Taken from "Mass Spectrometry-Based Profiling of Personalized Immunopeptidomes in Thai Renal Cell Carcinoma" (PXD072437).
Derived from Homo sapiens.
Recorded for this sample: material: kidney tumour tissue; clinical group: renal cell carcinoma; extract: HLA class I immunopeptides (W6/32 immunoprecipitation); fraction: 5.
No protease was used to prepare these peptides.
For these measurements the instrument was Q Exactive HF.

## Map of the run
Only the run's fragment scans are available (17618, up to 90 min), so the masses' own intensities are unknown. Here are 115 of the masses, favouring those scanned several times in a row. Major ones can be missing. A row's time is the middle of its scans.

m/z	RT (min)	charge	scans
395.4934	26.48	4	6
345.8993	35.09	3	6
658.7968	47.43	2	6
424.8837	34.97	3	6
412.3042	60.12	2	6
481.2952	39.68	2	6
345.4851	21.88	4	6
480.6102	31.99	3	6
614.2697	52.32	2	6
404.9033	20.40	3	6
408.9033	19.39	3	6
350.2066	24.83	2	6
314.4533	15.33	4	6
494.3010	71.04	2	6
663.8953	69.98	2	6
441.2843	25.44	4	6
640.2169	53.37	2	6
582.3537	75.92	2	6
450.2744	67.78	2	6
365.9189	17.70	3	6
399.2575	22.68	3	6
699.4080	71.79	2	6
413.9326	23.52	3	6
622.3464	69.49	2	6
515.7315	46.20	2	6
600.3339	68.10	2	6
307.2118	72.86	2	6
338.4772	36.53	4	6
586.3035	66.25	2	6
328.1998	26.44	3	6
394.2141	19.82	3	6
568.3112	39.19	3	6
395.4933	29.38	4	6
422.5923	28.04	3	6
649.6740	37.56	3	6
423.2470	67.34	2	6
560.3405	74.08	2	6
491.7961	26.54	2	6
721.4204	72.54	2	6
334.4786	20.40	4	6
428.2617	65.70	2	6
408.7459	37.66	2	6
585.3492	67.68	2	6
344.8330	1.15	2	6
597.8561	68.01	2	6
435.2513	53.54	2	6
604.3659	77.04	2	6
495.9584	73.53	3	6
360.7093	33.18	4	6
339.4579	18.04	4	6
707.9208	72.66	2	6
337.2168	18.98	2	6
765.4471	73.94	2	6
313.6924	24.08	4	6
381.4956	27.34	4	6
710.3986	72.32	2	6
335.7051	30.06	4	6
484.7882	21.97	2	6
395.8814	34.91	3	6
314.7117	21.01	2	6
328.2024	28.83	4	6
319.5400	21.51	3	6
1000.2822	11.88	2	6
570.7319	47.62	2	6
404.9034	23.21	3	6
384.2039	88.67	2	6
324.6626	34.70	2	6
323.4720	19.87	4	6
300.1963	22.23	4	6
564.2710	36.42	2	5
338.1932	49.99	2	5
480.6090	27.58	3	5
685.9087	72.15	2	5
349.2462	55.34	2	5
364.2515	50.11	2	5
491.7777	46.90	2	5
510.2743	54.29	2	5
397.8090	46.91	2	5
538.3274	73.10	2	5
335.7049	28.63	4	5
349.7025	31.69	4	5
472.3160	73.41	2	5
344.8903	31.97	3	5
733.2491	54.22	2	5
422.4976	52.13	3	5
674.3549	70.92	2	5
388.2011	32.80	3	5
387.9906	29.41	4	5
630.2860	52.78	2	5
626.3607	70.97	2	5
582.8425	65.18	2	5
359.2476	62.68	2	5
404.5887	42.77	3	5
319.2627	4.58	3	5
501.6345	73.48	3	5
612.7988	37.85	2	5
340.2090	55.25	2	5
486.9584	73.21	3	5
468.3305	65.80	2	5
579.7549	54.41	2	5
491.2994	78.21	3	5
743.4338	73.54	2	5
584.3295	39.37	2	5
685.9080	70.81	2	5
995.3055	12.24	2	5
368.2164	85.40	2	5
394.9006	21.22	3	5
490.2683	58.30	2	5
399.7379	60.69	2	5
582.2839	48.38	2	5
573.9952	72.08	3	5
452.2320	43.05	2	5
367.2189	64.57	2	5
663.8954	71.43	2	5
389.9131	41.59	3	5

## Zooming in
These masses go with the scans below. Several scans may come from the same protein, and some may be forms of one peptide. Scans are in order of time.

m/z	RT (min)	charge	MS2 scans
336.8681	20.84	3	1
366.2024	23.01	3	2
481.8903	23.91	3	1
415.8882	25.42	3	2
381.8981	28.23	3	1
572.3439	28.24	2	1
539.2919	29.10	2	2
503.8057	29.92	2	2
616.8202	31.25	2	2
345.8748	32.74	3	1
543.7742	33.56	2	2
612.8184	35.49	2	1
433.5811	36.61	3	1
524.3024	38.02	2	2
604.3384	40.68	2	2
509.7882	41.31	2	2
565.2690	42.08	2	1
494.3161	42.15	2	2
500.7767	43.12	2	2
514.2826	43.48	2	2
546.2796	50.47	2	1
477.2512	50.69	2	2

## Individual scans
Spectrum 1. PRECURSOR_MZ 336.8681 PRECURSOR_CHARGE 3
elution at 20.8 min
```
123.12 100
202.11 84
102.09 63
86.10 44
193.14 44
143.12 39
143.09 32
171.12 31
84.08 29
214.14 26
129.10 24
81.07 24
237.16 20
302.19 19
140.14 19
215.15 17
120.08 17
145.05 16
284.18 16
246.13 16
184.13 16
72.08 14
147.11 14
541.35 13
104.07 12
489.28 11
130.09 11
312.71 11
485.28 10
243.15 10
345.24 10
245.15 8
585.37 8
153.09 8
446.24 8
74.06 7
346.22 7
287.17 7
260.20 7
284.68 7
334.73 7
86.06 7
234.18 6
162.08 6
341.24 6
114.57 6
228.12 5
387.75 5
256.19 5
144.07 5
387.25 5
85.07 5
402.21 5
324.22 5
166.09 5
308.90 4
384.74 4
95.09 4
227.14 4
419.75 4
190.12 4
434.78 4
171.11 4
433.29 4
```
Peptide candidates:
#1 GLM[Oxidation]GKFVLK: very likely, 95%
Interpreted peaks: imm. L/I at 86.10, a2 at 143.12, imm. K-NH3 at 84.08, y1-H2O at 129.10, imm. F at 120.08, imm. V at 72.08, y1 at 147.11, y1-NH3 at 130.09, y1^2 at 74.06, y2 at 260.20, y7-CH4SO^2 at 387.75, y7^2 at 419.75, b2 at 171.11

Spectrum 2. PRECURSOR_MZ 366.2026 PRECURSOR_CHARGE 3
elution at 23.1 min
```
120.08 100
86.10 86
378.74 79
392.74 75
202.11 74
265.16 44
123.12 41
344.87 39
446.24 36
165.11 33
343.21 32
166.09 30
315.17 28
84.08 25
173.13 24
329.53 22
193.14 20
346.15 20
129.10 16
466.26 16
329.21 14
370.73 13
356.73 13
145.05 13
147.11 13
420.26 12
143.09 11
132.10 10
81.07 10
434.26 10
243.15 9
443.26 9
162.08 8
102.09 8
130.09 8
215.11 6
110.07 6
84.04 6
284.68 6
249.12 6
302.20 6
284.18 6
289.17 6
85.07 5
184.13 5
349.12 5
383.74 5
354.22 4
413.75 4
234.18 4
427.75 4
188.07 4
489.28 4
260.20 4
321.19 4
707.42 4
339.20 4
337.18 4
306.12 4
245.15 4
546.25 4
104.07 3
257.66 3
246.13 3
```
Peptide candidates:
#1 RTRGLTVM[Oxidation]F: very likely, 90%
Interpreted peaks: imm. F at 120.08, imm. L/I at 86.10, b7^2 at 392.74, precursor-CH4SO^3 at 344.87, b6^2 at 343.21, y1 at 166.09, b8^2 at 466.26, y2-CH4SO at 249.12, b7-H2O^2 at 383.74

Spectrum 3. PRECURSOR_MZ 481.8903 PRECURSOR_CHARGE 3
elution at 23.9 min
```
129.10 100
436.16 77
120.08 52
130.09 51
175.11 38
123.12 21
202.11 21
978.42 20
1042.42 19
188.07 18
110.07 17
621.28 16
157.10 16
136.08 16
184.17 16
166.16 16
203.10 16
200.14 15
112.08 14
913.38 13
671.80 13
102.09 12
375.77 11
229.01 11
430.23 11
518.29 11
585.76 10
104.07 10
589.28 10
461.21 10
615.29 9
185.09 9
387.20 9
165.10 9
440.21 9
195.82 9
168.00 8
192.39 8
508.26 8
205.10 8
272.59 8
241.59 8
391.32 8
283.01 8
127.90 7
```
Peptide candidates:
#1 TTAKEEM[Oxidation]ERFW: near certain, 99%
Interpreted peaks: imm. F at 120.08, a2 at 175.11, y7-CH4SO at 978.42, y7 at 1042.42, y9^2 at 621.28, b2 at 203.10, y6 at 913.38, y10^2 at 671.80, internal TAKE at 430.23, y8^2 at 585.76, y9-CH4SO^2 at 589.28, b2-H2O at 185.09, y3 at 508.26, y1 at 205.10

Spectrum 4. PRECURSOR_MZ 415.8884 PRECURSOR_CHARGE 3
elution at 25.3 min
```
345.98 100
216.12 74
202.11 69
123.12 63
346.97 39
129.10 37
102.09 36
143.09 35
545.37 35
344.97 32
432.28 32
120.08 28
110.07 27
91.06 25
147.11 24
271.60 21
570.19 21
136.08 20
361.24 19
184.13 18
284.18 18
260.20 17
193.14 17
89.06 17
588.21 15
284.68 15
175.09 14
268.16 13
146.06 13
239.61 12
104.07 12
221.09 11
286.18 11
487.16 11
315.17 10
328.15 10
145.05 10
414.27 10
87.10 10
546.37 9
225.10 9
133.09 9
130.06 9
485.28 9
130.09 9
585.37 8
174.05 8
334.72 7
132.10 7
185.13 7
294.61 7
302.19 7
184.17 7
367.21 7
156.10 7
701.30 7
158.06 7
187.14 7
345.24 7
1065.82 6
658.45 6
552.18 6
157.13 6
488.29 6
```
Peptide candidates:
#1 HSM[Oxidation]DTLLATLK: near certain, 99%
Interpreted peaks: y1-H2O at 129.10, y5 at 545.37, y4 at 432.28, imm. H at 110.07, y1 at 147.11, b5-H2O at 570.19, y3 at 361.24, y2 at 260.20, b5 at 588.21, internal LAT-H2O at 268.16, internal LAT at 286.18, b4 at 487.16, y4-H2O at 414.27, y5 isotope at 546.37, b2 at 225.10, y1-NH3 at 130.09, b5^2 at 294.61, b6 at 701.30, y6 at 658.45

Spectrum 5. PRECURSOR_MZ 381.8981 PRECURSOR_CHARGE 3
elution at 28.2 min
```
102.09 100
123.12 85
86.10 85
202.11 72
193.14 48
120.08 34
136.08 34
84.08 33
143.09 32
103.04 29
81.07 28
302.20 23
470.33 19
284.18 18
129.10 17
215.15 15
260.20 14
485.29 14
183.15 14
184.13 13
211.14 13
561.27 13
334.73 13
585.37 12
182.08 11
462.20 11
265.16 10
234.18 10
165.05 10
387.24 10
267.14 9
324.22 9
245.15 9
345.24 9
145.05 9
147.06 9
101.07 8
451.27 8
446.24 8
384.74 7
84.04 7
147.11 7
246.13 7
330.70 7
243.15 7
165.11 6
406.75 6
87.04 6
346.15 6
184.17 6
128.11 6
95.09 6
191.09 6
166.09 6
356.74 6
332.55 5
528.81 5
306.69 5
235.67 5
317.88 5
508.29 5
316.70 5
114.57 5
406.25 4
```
Peptide candidates:
#1 KAM[Oxidation]DVLPILK: very likely, 90%
Interpreted peaks: imm. L/I at 86.10, imm. K-NH3 at 84.08, y4 at 470.33, y1-H2O at 129.10, y2 at 260.20, b5 at 561.27, b4 at 462.20, y1 at 147.11, y4^2 at 235.67, y9^2 at 508.29

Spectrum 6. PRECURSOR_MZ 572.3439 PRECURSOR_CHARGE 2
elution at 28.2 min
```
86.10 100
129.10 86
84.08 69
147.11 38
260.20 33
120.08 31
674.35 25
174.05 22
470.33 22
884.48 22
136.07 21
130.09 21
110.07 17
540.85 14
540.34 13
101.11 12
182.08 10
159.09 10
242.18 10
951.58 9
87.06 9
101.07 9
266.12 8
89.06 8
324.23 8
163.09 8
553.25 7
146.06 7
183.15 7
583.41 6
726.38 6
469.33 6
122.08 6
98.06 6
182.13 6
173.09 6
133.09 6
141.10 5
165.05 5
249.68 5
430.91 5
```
The same neutral mass as scan 5, at another charge and at about the same time. Recurring here: that scan's y1, y2 and y4.
Peptide candidates:
#1 KAM[Oxidation]DVLPILK: very likely, 90%
Interpreted peaks: imm. L/I at 86.10, y1-H2O at 129.10, imm. K-NH3 at 84.08, y1 at 147.11, y2 at 260.20, b6 at 674.35, y4 at 470.33, b8 at 884.48, y1-NH3 at 130.09, precursor-CH4SO^2 isotope at 540.85, precursor-CH4SO^2 at 540.34, a1 at 101.11, y2-H2O at 242.18, y9-CH4SO at 951.58, internal LPI at 324.23, y5 at 583.41, b2-H2O at 182.13

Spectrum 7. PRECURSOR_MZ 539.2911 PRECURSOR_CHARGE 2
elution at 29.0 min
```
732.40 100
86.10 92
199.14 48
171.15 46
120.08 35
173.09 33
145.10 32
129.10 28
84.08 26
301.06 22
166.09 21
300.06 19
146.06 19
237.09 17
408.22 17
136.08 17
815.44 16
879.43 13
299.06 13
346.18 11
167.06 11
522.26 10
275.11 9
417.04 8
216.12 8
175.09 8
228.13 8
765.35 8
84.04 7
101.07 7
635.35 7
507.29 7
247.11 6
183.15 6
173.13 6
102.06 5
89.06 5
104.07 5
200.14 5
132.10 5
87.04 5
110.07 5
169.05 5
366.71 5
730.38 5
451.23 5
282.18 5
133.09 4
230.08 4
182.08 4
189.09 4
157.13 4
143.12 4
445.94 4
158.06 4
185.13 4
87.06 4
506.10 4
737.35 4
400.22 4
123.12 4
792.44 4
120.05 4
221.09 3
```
Peptide candidates:
#1 VVM[Oxidation]PIAREF: near certain, 99%
Interpreted peaks: y6 at 732.40, imm. L/I at 86.10, b2 at 199.14, a2 at 171.15, imm. F at 120.08, y1 at 166.09, y7-CH4SO at 815.44, y7 at 879.43, b3 at 346.18, y4 at 522.26, imm. E-H2O at 84.04, y5 at 635.35, precursor-CH4SO^2 at 507.29, internal VM[Oxidation] at 247.11, imm. E at 102.06, y6^2 at 366.71, y3 at 451.23, b3-CH4SO at 282.18, internal IA-CO at 157.13, internal IA at 185.13

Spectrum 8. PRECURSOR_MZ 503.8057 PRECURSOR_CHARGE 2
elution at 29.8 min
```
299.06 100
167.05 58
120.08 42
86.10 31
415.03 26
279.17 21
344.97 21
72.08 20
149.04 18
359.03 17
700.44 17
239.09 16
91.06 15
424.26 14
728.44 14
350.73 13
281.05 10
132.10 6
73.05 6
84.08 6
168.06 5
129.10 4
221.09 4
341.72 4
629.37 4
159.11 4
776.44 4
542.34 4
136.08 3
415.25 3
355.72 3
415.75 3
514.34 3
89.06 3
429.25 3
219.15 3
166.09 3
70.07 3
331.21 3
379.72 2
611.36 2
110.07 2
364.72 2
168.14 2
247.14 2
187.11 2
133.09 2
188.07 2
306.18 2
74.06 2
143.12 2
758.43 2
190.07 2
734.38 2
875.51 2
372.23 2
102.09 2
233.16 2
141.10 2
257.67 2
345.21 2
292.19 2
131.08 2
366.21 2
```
Peptide candidates:
#1 RSKGLSVFL: very likely, 95%
Interpreted peaks: imm. F at 120.08, imm. L/I at 86.10, y2 at 279.17, imm. V at 72.08, a7 at 700.44, b7 at 728.44, y1 at 132.10, imm. K-NH3 at 84.08, b6 at 629.37, b5 at 542.34, b7-H2O^2 at 355.72, a5 at 514.34, b4 at 429.25, b6-H2O at 611.36, b7^2 at 364.72, b6-H2O^2 at 306.18, b8 at 875.51, b3 at 372.23

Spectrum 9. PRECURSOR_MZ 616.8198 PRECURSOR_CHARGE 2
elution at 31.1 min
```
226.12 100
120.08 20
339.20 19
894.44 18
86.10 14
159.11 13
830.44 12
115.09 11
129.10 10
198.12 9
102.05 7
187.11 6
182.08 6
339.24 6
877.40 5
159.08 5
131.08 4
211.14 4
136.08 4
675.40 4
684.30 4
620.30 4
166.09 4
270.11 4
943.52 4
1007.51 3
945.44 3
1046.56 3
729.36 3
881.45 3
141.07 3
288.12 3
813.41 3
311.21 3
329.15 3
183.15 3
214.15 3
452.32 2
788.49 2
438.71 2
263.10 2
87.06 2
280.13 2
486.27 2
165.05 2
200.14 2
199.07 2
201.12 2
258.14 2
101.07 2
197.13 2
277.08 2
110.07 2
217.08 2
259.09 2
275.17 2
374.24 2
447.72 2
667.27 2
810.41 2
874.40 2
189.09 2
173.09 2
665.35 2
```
Peptide candidates:
#1 PQIPIKM[Oxidation]ENF: likely, 80%
Interpreted peaks: b2 at 226.12, imm. F at 120.08, b3 at 339.20, y7 at 894.44, imm. L/I at 86.10, y7-CH4SO at 830.44, a2 at 198.12, imm. E at 102.05, internal PIK at 339.24, y7-NH3 at 877.40, internal IP at 211.14, y5 at 684.30, y5-CH4SO at 620.30, y1 at 166.09, y8-CH4SO at 943.52, internal PIKM[Oxidation]EN at 729.36, a3 at 311.21, internal IP-CO at 183.15, internal IPIK at 452.32, y7-H2O^2 at 438.71, y2-NH3 at 263.10, imm. N at 87.06, y2 at 280.13, internal PIKM[Oxidation] at 486.27, imm. Q at 101.07, internal M[Oxidation]E at 277.08, y7^2 at 447.72, y5-NH3 at 667.27

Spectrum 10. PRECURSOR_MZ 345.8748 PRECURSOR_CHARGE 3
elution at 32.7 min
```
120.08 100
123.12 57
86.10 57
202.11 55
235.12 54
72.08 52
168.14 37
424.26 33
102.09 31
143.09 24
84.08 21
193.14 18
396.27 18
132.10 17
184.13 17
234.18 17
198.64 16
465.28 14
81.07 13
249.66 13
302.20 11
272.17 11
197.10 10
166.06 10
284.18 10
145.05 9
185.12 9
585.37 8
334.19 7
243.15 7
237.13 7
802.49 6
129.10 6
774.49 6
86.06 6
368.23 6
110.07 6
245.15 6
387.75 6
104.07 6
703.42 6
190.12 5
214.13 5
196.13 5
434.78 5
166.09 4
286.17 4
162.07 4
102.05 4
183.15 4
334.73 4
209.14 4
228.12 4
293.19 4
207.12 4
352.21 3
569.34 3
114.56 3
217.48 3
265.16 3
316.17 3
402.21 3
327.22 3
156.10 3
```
Peptide candidates:
#1 GRPLFPHVL: very likely, 85%
Interpreted peaks: imm. F at 120.08, imm. L/I at 86.10, imm. V at 72.08, b4 at 424.26, a4 at 396.27, y1 at 132.10, y4 at 465.28, b2-NH3 at 197.10, internal PHV at 334.19, y3 at 368.23, imm. H at 110.07, b2 at 214.13, b5^2 at 286.17

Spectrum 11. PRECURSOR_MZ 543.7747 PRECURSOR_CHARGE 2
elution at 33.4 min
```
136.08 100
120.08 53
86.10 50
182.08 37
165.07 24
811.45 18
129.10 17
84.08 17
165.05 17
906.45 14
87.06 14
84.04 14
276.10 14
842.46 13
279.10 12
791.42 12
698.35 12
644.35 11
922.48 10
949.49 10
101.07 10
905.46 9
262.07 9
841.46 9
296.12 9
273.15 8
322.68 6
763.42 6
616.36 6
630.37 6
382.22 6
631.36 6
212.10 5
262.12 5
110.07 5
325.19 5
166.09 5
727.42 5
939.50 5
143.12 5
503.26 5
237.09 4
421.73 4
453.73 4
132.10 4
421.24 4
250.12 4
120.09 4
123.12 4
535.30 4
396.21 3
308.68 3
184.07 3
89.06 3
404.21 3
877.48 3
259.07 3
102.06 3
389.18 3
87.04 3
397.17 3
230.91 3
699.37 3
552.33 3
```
Peptide candidates:
#1 M[Oxidation]QIRVFNY: near certain, 99%
Interpreted peaks: imm. Y at 136.08, imm. F at 120.08, imm. L/I at 86.10, y1 at 182.08, y6 at 811.45, imm. N at 87.06, imm. Q-NH3 at 84.04, b2 at 276.10, y2-NH3 at 279.10, b6 at 791.42, y5 at 698.35, b5 at 644.35, y7-NH3 at 922.48, imm. Q at 101.07, b7 at 905.46, b7-CH4SO at 841.46, y2 at 296.12, b4^2 at 273.15, b5^2 at 322.68, a6 at 763.42, a5 at 616.36, b2-CH4SO at 212.10, internal FN at 262.12, b3-CH4SO at 325.19, b6-CH4SO at 727.42, y7 at 939.50, b6^2 at 396.21, a7 at 877.48, b2-NH3 at 259.07, b3 at 389.18, y5 isotope at 699.37

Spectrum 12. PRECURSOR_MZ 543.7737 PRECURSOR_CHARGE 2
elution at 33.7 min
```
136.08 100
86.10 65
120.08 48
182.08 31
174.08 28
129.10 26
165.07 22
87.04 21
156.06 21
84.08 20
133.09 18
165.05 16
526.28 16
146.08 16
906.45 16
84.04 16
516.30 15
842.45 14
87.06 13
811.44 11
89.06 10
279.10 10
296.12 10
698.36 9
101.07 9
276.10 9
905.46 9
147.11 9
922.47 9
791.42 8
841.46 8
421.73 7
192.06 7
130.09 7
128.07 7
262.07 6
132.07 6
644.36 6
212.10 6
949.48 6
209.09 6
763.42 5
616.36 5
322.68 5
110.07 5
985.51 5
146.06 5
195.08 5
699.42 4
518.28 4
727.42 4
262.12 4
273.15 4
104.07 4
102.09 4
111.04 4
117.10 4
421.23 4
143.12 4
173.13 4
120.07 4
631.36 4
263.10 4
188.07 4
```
Same precursor as scan 11 and at about the same time. Shared peaks include that scan's b5, b5^2, b6, b7, y1, y2, y5 and y6.
Peptide candidates:
#1 M[Oxidation]QIRVFNY: near certain, 99%
Interpreted peaks: imm. Y at 136.08, imm. L/I at 86.10, imm. F at 120.08, y1 at 182.08, imm. Q-NH3 at 84.04, imm. N at 87.06, y6 at 811.44, y2-NH3 at 279.10, y2 at 296.12, y5 at 698.36, imm. Q at 101.07, b2 at 276.10, b7 at 905.46, y7-NH3 at 922.47, b6 at 791.42, b7-CH4SO at 841.46, b5 at 644.36, b2-CH4SO at 212.10, a6 at 763.42, a5 at 616.36, b5^2 at 322.68, b6-CH4SO at 727.42, internal FN at 262.12, b4^2 at 273.15

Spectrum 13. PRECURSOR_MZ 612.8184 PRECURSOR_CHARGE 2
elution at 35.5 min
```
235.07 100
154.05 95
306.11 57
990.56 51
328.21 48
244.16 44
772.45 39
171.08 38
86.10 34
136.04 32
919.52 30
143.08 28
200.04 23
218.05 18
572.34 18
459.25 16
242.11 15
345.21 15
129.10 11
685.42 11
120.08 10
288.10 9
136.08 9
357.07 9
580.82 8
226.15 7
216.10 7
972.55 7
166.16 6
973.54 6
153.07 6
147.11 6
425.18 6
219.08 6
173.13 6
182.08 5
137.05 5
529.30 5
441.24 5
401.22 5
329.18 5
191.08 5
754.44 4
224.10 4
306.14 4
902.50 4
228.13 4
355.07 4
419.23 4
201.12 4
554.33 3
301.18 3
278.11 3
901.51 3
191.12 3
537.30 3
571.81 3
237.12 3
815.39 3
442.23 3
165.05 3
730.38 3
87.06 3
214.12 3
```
Peptide candidates:
#1 SM[Oxidation]AFSILNTPK: near certain, 99%
Interpreted peaks: b2 at 235.07, b3 at 306.11, y9 at 990.56, y2 at 244.16, y7 at 772.45, b2-CH4SO at 171.08, imm. L/I at 86.10, y8 at 919.52, y5 at 572.34, y4 at 459.25, b3-CH4SO at 242.11, y3 at 345.21, y1-H2O at 129.10, y6 at 685.42, imm. F at 120.08, b3-H2O at 288.10, precursor-CH4SO^2 at 580.82, y2-H2O at 226.15, internal NT at 216.10, y9-H2O at 972.55, y9-H2O isotope at 973.54, y1 at 147.11, internal M[Oxidation]A at 219.08, internal SI-CO at 173.13, y4-H2O at 441.24, internal LNT at 329.18, internal M[Oxidation]A-CO at 191.08, y7-H2O at 754.44, internal AFS at 306.14, y8-NH3 at 902.50, internal LN at 228.13, internal AFSI at 419.23, internal SI at 201.12, y5-H2O at 554.33, a3 at 278.11, y8-H2O at 901.51, y4-NH3 at 442.23, imm. N at 87.06

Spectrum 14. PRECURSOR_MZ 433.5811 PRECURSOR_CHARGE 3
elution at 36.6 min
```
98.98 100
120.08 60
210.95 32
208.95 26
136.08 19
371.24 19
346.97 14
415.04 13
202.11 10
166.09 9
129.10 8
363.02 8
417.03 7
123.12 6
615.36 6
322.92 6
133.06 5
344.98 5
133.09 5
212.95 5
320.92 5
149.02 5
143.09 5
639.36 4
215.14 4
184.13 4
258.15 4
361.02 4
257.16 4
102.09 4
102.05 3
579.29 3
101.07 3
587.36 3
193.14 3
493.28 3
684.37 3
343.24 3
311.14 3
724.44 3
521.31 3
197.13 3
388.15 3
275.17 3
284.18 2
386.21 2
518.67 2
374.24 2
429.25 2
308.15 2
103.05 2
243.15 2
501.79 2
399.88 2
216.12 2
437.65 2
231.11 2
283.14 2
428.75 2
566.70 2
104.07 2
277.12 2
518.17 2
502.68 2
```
Peptide candidates:
#1 RTLPFYFVQK: near certain, 99%
Interpreted peaks: imm. F at 120.08, imm. Y at 136.08, b3 at 371.24, y1-H2O at 129.10, b5 at 615.36, y2-NH3 at 258.15, y2-H2O at 257.16, imm. Q at 101.07, a5 at 587.36, y5 at 684.37, a3 at 343.24, y4 at 521.31, y2 at 275.17, y3 at 374.24

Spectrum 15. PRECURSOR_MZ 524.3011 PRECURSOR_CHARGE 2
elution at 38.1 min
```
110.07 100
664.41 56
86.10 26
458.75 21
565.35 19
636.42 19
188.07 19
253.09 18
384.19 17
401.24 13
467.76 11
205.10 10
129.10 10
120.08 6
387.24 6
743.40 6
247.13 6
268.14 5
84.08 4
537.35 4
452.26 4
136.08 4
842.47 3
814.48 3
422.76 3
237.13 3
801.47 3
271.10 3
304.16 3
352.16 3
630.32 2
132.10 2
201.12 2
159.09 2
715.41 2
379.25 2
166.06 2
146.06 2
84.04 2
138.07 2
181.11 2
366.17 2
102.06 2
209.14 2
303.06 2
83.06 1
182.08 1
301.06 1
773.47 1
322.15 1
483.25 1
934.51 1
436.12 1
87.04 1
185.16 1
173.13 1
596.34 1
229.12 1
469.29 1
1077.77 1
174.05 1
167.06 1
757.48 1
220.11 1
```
Peptide candidates:
#1 [Gln->pyro-Glu]-QRALLVHDL: near certain, 99%
Interpreted peaks: imm. H at 110.07, b6 at 664.41, imm. L/I at 86.10, b8^2 at 458.75, b5 at 565.35, a6 at 636.42, internal HD at 253.09, y3 at 384.19, b7^2 at 401.24, y2 at 247.13, b2 at 268.14, a5 at 537.35, b4 at 452.26, internal VH at 237.13, b7 at 801.47, internal VHD at 352.16, y1 at 132.10, a1 at 84.04, y3-H2O at 366.17, internal VH-CO at 209.14, a7 at 773.47, b3-NH3 at 322.15, y4 at 483.25, y5 at 596.34, y2-H2O at 229.12

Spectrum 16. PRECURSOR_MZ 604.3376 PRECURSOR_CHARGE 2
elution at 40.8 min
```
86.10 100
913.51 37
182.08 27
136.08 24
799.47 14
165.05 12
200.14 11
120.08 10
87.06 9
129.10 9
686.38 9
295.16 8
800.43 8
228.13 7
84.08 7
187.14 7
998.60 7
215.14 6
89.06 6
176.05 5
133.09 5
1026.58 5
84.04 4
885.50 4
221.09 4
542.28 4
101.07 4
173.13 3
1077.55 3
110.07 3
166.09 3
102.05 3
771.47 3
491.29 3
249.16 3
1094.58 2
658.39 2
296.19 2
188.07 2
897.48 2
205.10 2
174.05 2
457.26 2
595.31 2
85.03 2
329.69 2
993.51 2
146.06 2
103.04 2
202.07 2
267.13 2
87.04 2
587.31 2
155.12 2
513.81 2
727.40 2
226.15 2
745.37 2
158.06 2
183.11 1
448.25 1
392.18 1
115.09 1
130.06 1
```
Peptide candidates:
#1 ITERSVLNLY: near certain, 99%
Interpreted peaks: imm. L/I at 86.10, b8 at 913.51, y1 at 182.08, imm. Y at 136.08, b7 at 799.47, internal LN-CO at 200.14, imm. N at 87.06, b6 at 686.38, y2 at 295.16, internal LN at 228.13, a2 at 187.14, a9 at 998.60, b2 at 215.14, b9 at 1026.58, imm. E-H2O at 84.04, a8 at 885.50, y9-NH3 at 1077.55, imm. E at 102.05, a7 at 771.47, y9 at 1094.58, a6 at 658.39, b8^2 at 457.26, y8 at 993.51, b5 at 587.31, b9^2 at 513.81, b8-H2O^2 at 448.25, y3-NH3 at 392.18

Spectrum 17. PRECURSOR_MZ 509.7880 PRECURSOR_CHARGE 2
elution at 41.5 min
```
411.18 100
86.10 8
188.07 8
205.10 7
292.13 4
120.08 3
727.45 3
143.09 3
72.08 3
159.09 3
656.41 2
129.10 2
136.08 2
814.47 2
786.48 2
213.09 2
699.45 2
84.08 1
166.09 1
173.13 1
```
Peptide candidates:
#1 SSRLLVASW: very likely, 90%
Interpreted peaks: imm. L/I at 86.10, y1 at 205.10, y2 at 292.13, b7 at 727.45, imm. V at 72.08, imm. W at 159.09, b6 at 656.41, b8 at 814.47, a8 at 786.48, a7 at 699.45

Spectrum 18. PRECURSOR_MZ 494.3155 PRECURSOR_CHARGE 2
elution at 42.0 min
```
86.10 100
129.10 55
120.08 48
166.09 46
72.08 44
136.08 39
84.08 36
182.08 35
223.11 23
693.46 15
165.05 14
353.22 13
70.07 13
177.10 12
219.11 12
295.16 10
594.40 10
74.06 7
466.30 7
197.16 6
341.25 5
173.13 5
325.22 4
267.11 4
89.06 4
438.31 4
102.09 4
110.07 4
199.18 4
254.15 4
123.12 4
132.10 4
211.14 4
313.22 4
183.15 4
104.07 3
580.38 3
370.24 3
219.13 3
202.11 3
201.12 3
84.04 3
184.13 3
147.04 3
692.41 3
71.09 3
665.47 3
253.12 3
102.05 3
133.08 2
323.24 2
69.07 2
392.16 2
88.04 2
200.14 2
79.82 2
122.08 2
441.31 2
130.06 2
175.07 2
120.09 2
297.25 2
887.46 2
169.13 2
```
Peptide candidates:
#1 KVLPVGVLY: near certain, 99%
Interpreted peaks: imm. L/I at 86.10, imm. V at 72.08, imm. Y at 136.08, imm. K-NH3 at 84.08, y1 at 182.08, b7 at 693.46, internal PVGV at 353.22, imm. P at 70.07, y2 at 295.16, b6 at 594.40, internal PVGVL at 466.30, b3 at 341.25, b4 at 438.31, internal PVG at 254.15, b2-NH3 at 211.14, a7 at 665.47, b3-H2O at 323.24

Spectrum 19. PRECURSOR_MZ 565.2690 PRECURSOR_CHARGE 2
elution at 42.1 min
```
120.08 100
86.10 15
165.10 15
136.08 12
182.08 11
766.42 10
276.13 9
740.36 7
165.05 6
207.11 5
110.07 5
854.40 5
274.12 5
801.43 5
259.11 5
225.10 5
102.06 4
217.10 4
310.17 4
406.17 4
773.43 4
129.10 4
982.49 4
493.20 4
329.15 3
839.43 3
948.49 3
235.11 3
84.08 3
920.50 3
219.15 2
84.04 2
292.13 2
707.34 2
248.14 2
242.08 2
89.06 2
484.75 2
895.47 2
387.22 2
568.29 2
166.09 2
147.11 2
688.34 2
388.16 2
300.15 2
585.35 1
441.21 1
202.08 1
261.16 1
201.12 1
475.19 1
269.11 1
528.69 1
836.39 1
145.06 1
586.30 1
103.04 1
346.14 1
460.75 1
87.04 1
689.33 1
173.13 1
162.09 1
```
Peptide candidates:
#1 FQFTLSHSY: near certain, 99%
Interpreted peaks: imm. F at 120.08, imm. L/I at 86.10, imm. Y at 136.08, y1 at 182.08, b2 at 276.13, imm. H at 110.07, y7 at 854.40, b2-NH3 at 259.11, internal SH at 225.10, y3 at 406.17, y4 at 493.20, imm. Q-NH3 at 84.04, y6 at 707.34, a2 at 248.14, y3-H2O at 388.16, internal LS at 201.12, y4-H2O at 475.19, y2 at 269.11, y7-H2O at 836.39, y6-H2O at 689.33, internal LS-CO at 173.13

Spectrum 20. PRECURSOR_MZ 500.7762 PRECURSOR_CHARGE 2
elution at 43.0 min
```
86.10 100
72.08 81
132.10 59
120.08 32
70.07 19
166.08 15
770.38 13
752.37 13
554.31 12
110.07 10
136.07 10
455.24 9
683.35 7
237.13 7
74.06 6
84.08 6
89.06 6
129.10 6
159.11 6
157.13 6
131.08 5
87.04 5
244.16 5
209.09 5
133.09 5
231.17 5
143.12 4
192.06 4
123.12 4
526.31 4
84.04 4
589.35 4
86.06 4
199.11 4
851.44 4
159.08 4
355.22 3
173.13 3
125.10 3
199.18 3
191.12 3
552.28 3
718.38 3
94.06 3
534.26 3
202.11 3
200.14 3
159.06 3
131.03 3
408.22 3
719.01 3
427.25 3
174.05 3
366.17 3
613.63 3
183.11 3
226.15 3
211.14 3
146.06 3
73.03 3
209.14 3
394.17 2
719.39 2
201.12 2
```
Peptide candidates:
#1 FAVHVESVL: near certain, 99%
Interpreted peaks: imm. L/I at 86.10, imm. V at 72.08, y1 at 132.10, imm. F at 120.08, b7 at 770.38, b7-H2O at 752.37, b5 at 554.31, imm. H at 110.07, b4 at 455.24, b6 at 683.35, internal VH at 237.13, y2 at 231.17, a5 at 526.31, imm. E-H2O at 84.04, b8-H2O at 851.44, a2 at 191.12, a4 at 427.25, internal HVE at 366.17, internal VH-CO at 209.14

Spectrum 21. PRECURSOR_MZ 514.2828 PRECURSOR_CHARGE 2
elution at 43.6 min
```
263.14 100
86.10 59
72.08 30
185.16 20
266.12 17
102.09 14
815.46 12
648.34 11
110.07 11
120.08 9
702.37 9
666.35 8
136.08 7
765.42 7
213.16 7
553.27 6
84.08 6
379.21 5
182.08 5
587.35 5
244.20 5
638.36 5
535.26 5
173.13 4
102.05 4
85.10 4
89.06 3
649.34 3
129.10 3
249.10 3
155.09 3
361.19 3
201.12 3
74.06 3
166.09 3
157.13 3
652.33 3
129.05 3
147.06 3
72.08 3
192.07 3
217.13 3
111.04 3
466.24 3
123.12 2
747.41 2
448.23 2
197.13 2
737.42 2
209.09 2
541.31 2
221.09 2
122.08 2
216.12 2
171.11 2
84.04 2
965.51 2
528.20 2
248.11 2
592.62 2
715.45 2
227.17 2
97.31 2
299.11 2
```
Peptide candidates:
#1 HQISSIVPF: near certain, 99%
Interpreted peaks: y2 at 263.14, imm. L/I at 86.10, imm. V at 72.08, internal IV-CO at 185.16, b2 at 266.12, b6-H2O at 648.34, imm. H at 110.07, imm. F at 120.08, b6 at 666.35, b7 at 765.42, internal IV at 213.16, b5 at 553.27, b3 at 379.21, a6 at 638.36, b5-H2O at 535.26, internal IS-CO at 173.13, b6-H2O isotope at 649.34, b2-NH3 at 249.10, b3-H2O at 361.19, internal IS at 201.12, y1 at 166.09, b4 at 466.24, b7-H2O at 747.41, b4-H2O at 448.23, internal VP at 197.13, a7 at 737.42, imm. Q-NH3 at 84.04, b2-H2O at 248.11

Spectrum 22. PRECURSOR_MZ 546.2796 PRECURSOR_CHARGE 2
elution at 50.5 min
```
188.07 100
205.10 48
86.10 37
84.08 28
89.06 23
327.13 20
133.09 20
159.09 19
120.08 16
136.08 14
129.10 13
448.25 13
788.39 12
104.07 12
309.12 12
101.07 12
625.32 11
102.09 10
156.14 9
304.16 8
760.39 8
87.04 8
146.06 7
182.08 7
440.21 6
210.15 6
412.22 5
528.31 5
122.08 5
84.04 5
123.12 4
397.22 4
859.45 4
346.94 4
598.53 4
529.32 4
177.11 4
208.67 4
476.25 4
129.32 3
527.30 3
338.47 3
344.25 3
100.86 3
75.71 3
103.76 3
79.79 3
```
Peptide candidates:
#1 [Gln->pyro-Glu]-QSQIKGYVW: near certain, 99%
Interpreted peaks: y1 at 205.10, imm. L/I at 86.10, imm. K-NH3 at 84.08, b3 at 327.13, imm. W at 159.09, imm. Y at 136.08, internal KGYV at 448.25, b7 at 788.39, b3-H2O at 309.12, imm. Q at 101.07, b6 at 625.32, y2 at 304.16, a7 at 760.39, b4 at 440.21, a4 at 412.22, a1 at 84.04

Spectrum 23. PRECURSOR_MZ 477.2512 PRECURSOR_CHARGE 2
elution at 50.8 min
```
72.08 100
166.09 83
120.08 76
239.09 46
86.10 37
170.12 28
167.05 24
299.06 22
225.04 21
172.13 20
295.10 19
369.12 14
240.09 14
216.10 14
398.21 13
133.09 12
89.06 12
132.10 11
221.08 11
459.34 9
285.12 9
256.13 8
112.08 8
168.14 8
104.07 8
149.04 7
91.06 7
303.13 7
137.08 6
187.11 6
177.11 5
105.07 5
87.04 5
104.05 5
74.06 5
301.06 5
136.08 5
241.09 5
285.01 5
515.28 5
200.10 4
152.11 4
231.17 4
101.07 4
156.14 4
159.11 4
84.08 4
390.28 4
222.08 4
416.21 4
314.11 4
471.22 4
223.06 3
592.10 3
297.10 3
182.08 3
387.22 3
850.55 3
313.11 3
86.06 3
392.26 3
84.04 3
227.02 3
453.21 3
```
Peptide candidates:
#1 SQSIVSSVF: near certain, 99%
Interpreted peaks: imm. V at 72.08, y1 at 166.09, imm. F at 120.08, imm. L/I at 86.10, b2 at 216.10, b4-H2O at 398.21, b3-H2O at 285.12, b3 at 303.13, internal VS at 187.11, b5 at 515.28, imm. Q at 101.07, internal VS-CO at 159.11, b4 at 416.21, internal SIVS at 387.22, imm. Q-NH3 at 84.04

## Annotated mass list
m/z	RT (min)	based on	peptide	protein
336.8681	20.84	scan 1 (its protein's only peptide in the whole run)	GLM[Oxidation]GKFVLK	KLF4 (rests on one peptide)
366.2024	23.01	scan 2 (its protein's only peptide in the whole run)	RTRGLTVM[Oxidation]F	ARFGEF1 (or a close relative) (rests on one peptide)
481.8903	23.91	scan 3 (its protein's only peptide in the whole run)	TTAKEEM[Oxidation]ERFW	SDHC (rests on one peptide)
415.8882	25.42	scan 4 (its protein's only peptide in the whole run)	HSM[Oxidation]DTLLATLK	ATOX1 (rests on one peptide)
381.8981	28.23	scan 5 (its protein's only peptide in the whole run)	KAM[Oxidation]DVLPILK	TRIO (rests on one peptide)
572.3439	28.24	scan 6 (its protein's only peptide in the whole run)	KAM[Oxidation]DVLPILK	TRIO (rests on one peptide)
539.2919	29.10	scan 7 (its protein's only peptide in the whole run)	VVM[Oxidation]PIAREF	HDAC7 (rests on one peptide)
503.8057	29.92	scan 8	RSKGLSVFL	GPNMB
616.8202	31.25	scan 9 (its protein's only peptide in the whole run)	PQIPIKM[Oxidation]ENF (uncertain)	STK17B, if the peptide is right (rests on one peptide)
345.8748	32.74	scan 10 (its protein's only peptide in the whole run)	GRPLFPHVL	HNRNPU (rests on one peptide)
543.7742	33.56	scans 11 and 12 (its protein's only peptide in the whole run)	M[Oxidation]QIRVFNY	COPB2 (rests on one peptide)
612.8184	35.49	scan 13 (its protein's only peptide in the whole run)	SM[Oxidation]AFSILNTPK	NUMA1 (rests on one peptide)
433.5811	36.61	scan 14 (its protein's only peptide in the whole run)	RTLPFYFVQK	PARP12 (rests on one peptide)
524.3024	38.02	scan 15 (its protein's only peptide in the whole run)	[Gln->pyro-Glu]-QRALLVHDL	GBF1 (rests on one peptide)
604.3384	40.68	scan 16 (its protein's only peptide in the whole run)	ITERSVLNLY	LRCH1 (rests on one peptide)
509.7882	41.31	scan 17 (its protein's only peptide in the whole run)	SSRLLVASW	TMEM176A (rests on one peptide)
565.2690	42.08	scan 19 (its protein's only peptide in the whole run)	FQFTLSHSY	PIH1D2 (rests on one peptide)
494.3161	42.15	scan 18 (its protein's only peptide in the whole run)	KVLPVGVLY	PTS (rests on one peptide)
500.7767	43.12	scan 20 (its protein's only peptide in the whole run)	FAVHVESVL	PHKA2 (rests on one peptide)
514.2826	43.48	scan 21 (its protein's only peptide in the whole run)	HQISSIVPF	SEL1L3 (rests on one peptide)
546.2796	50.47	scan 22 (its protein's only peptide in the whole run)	[Gln->pyro-Glu]-QSQIKGYVW	PSENEN (rests on one peptide)
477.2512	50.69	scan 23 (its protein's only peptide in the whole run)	SQSIVSSVF	RAPH1 (rests on one peptide)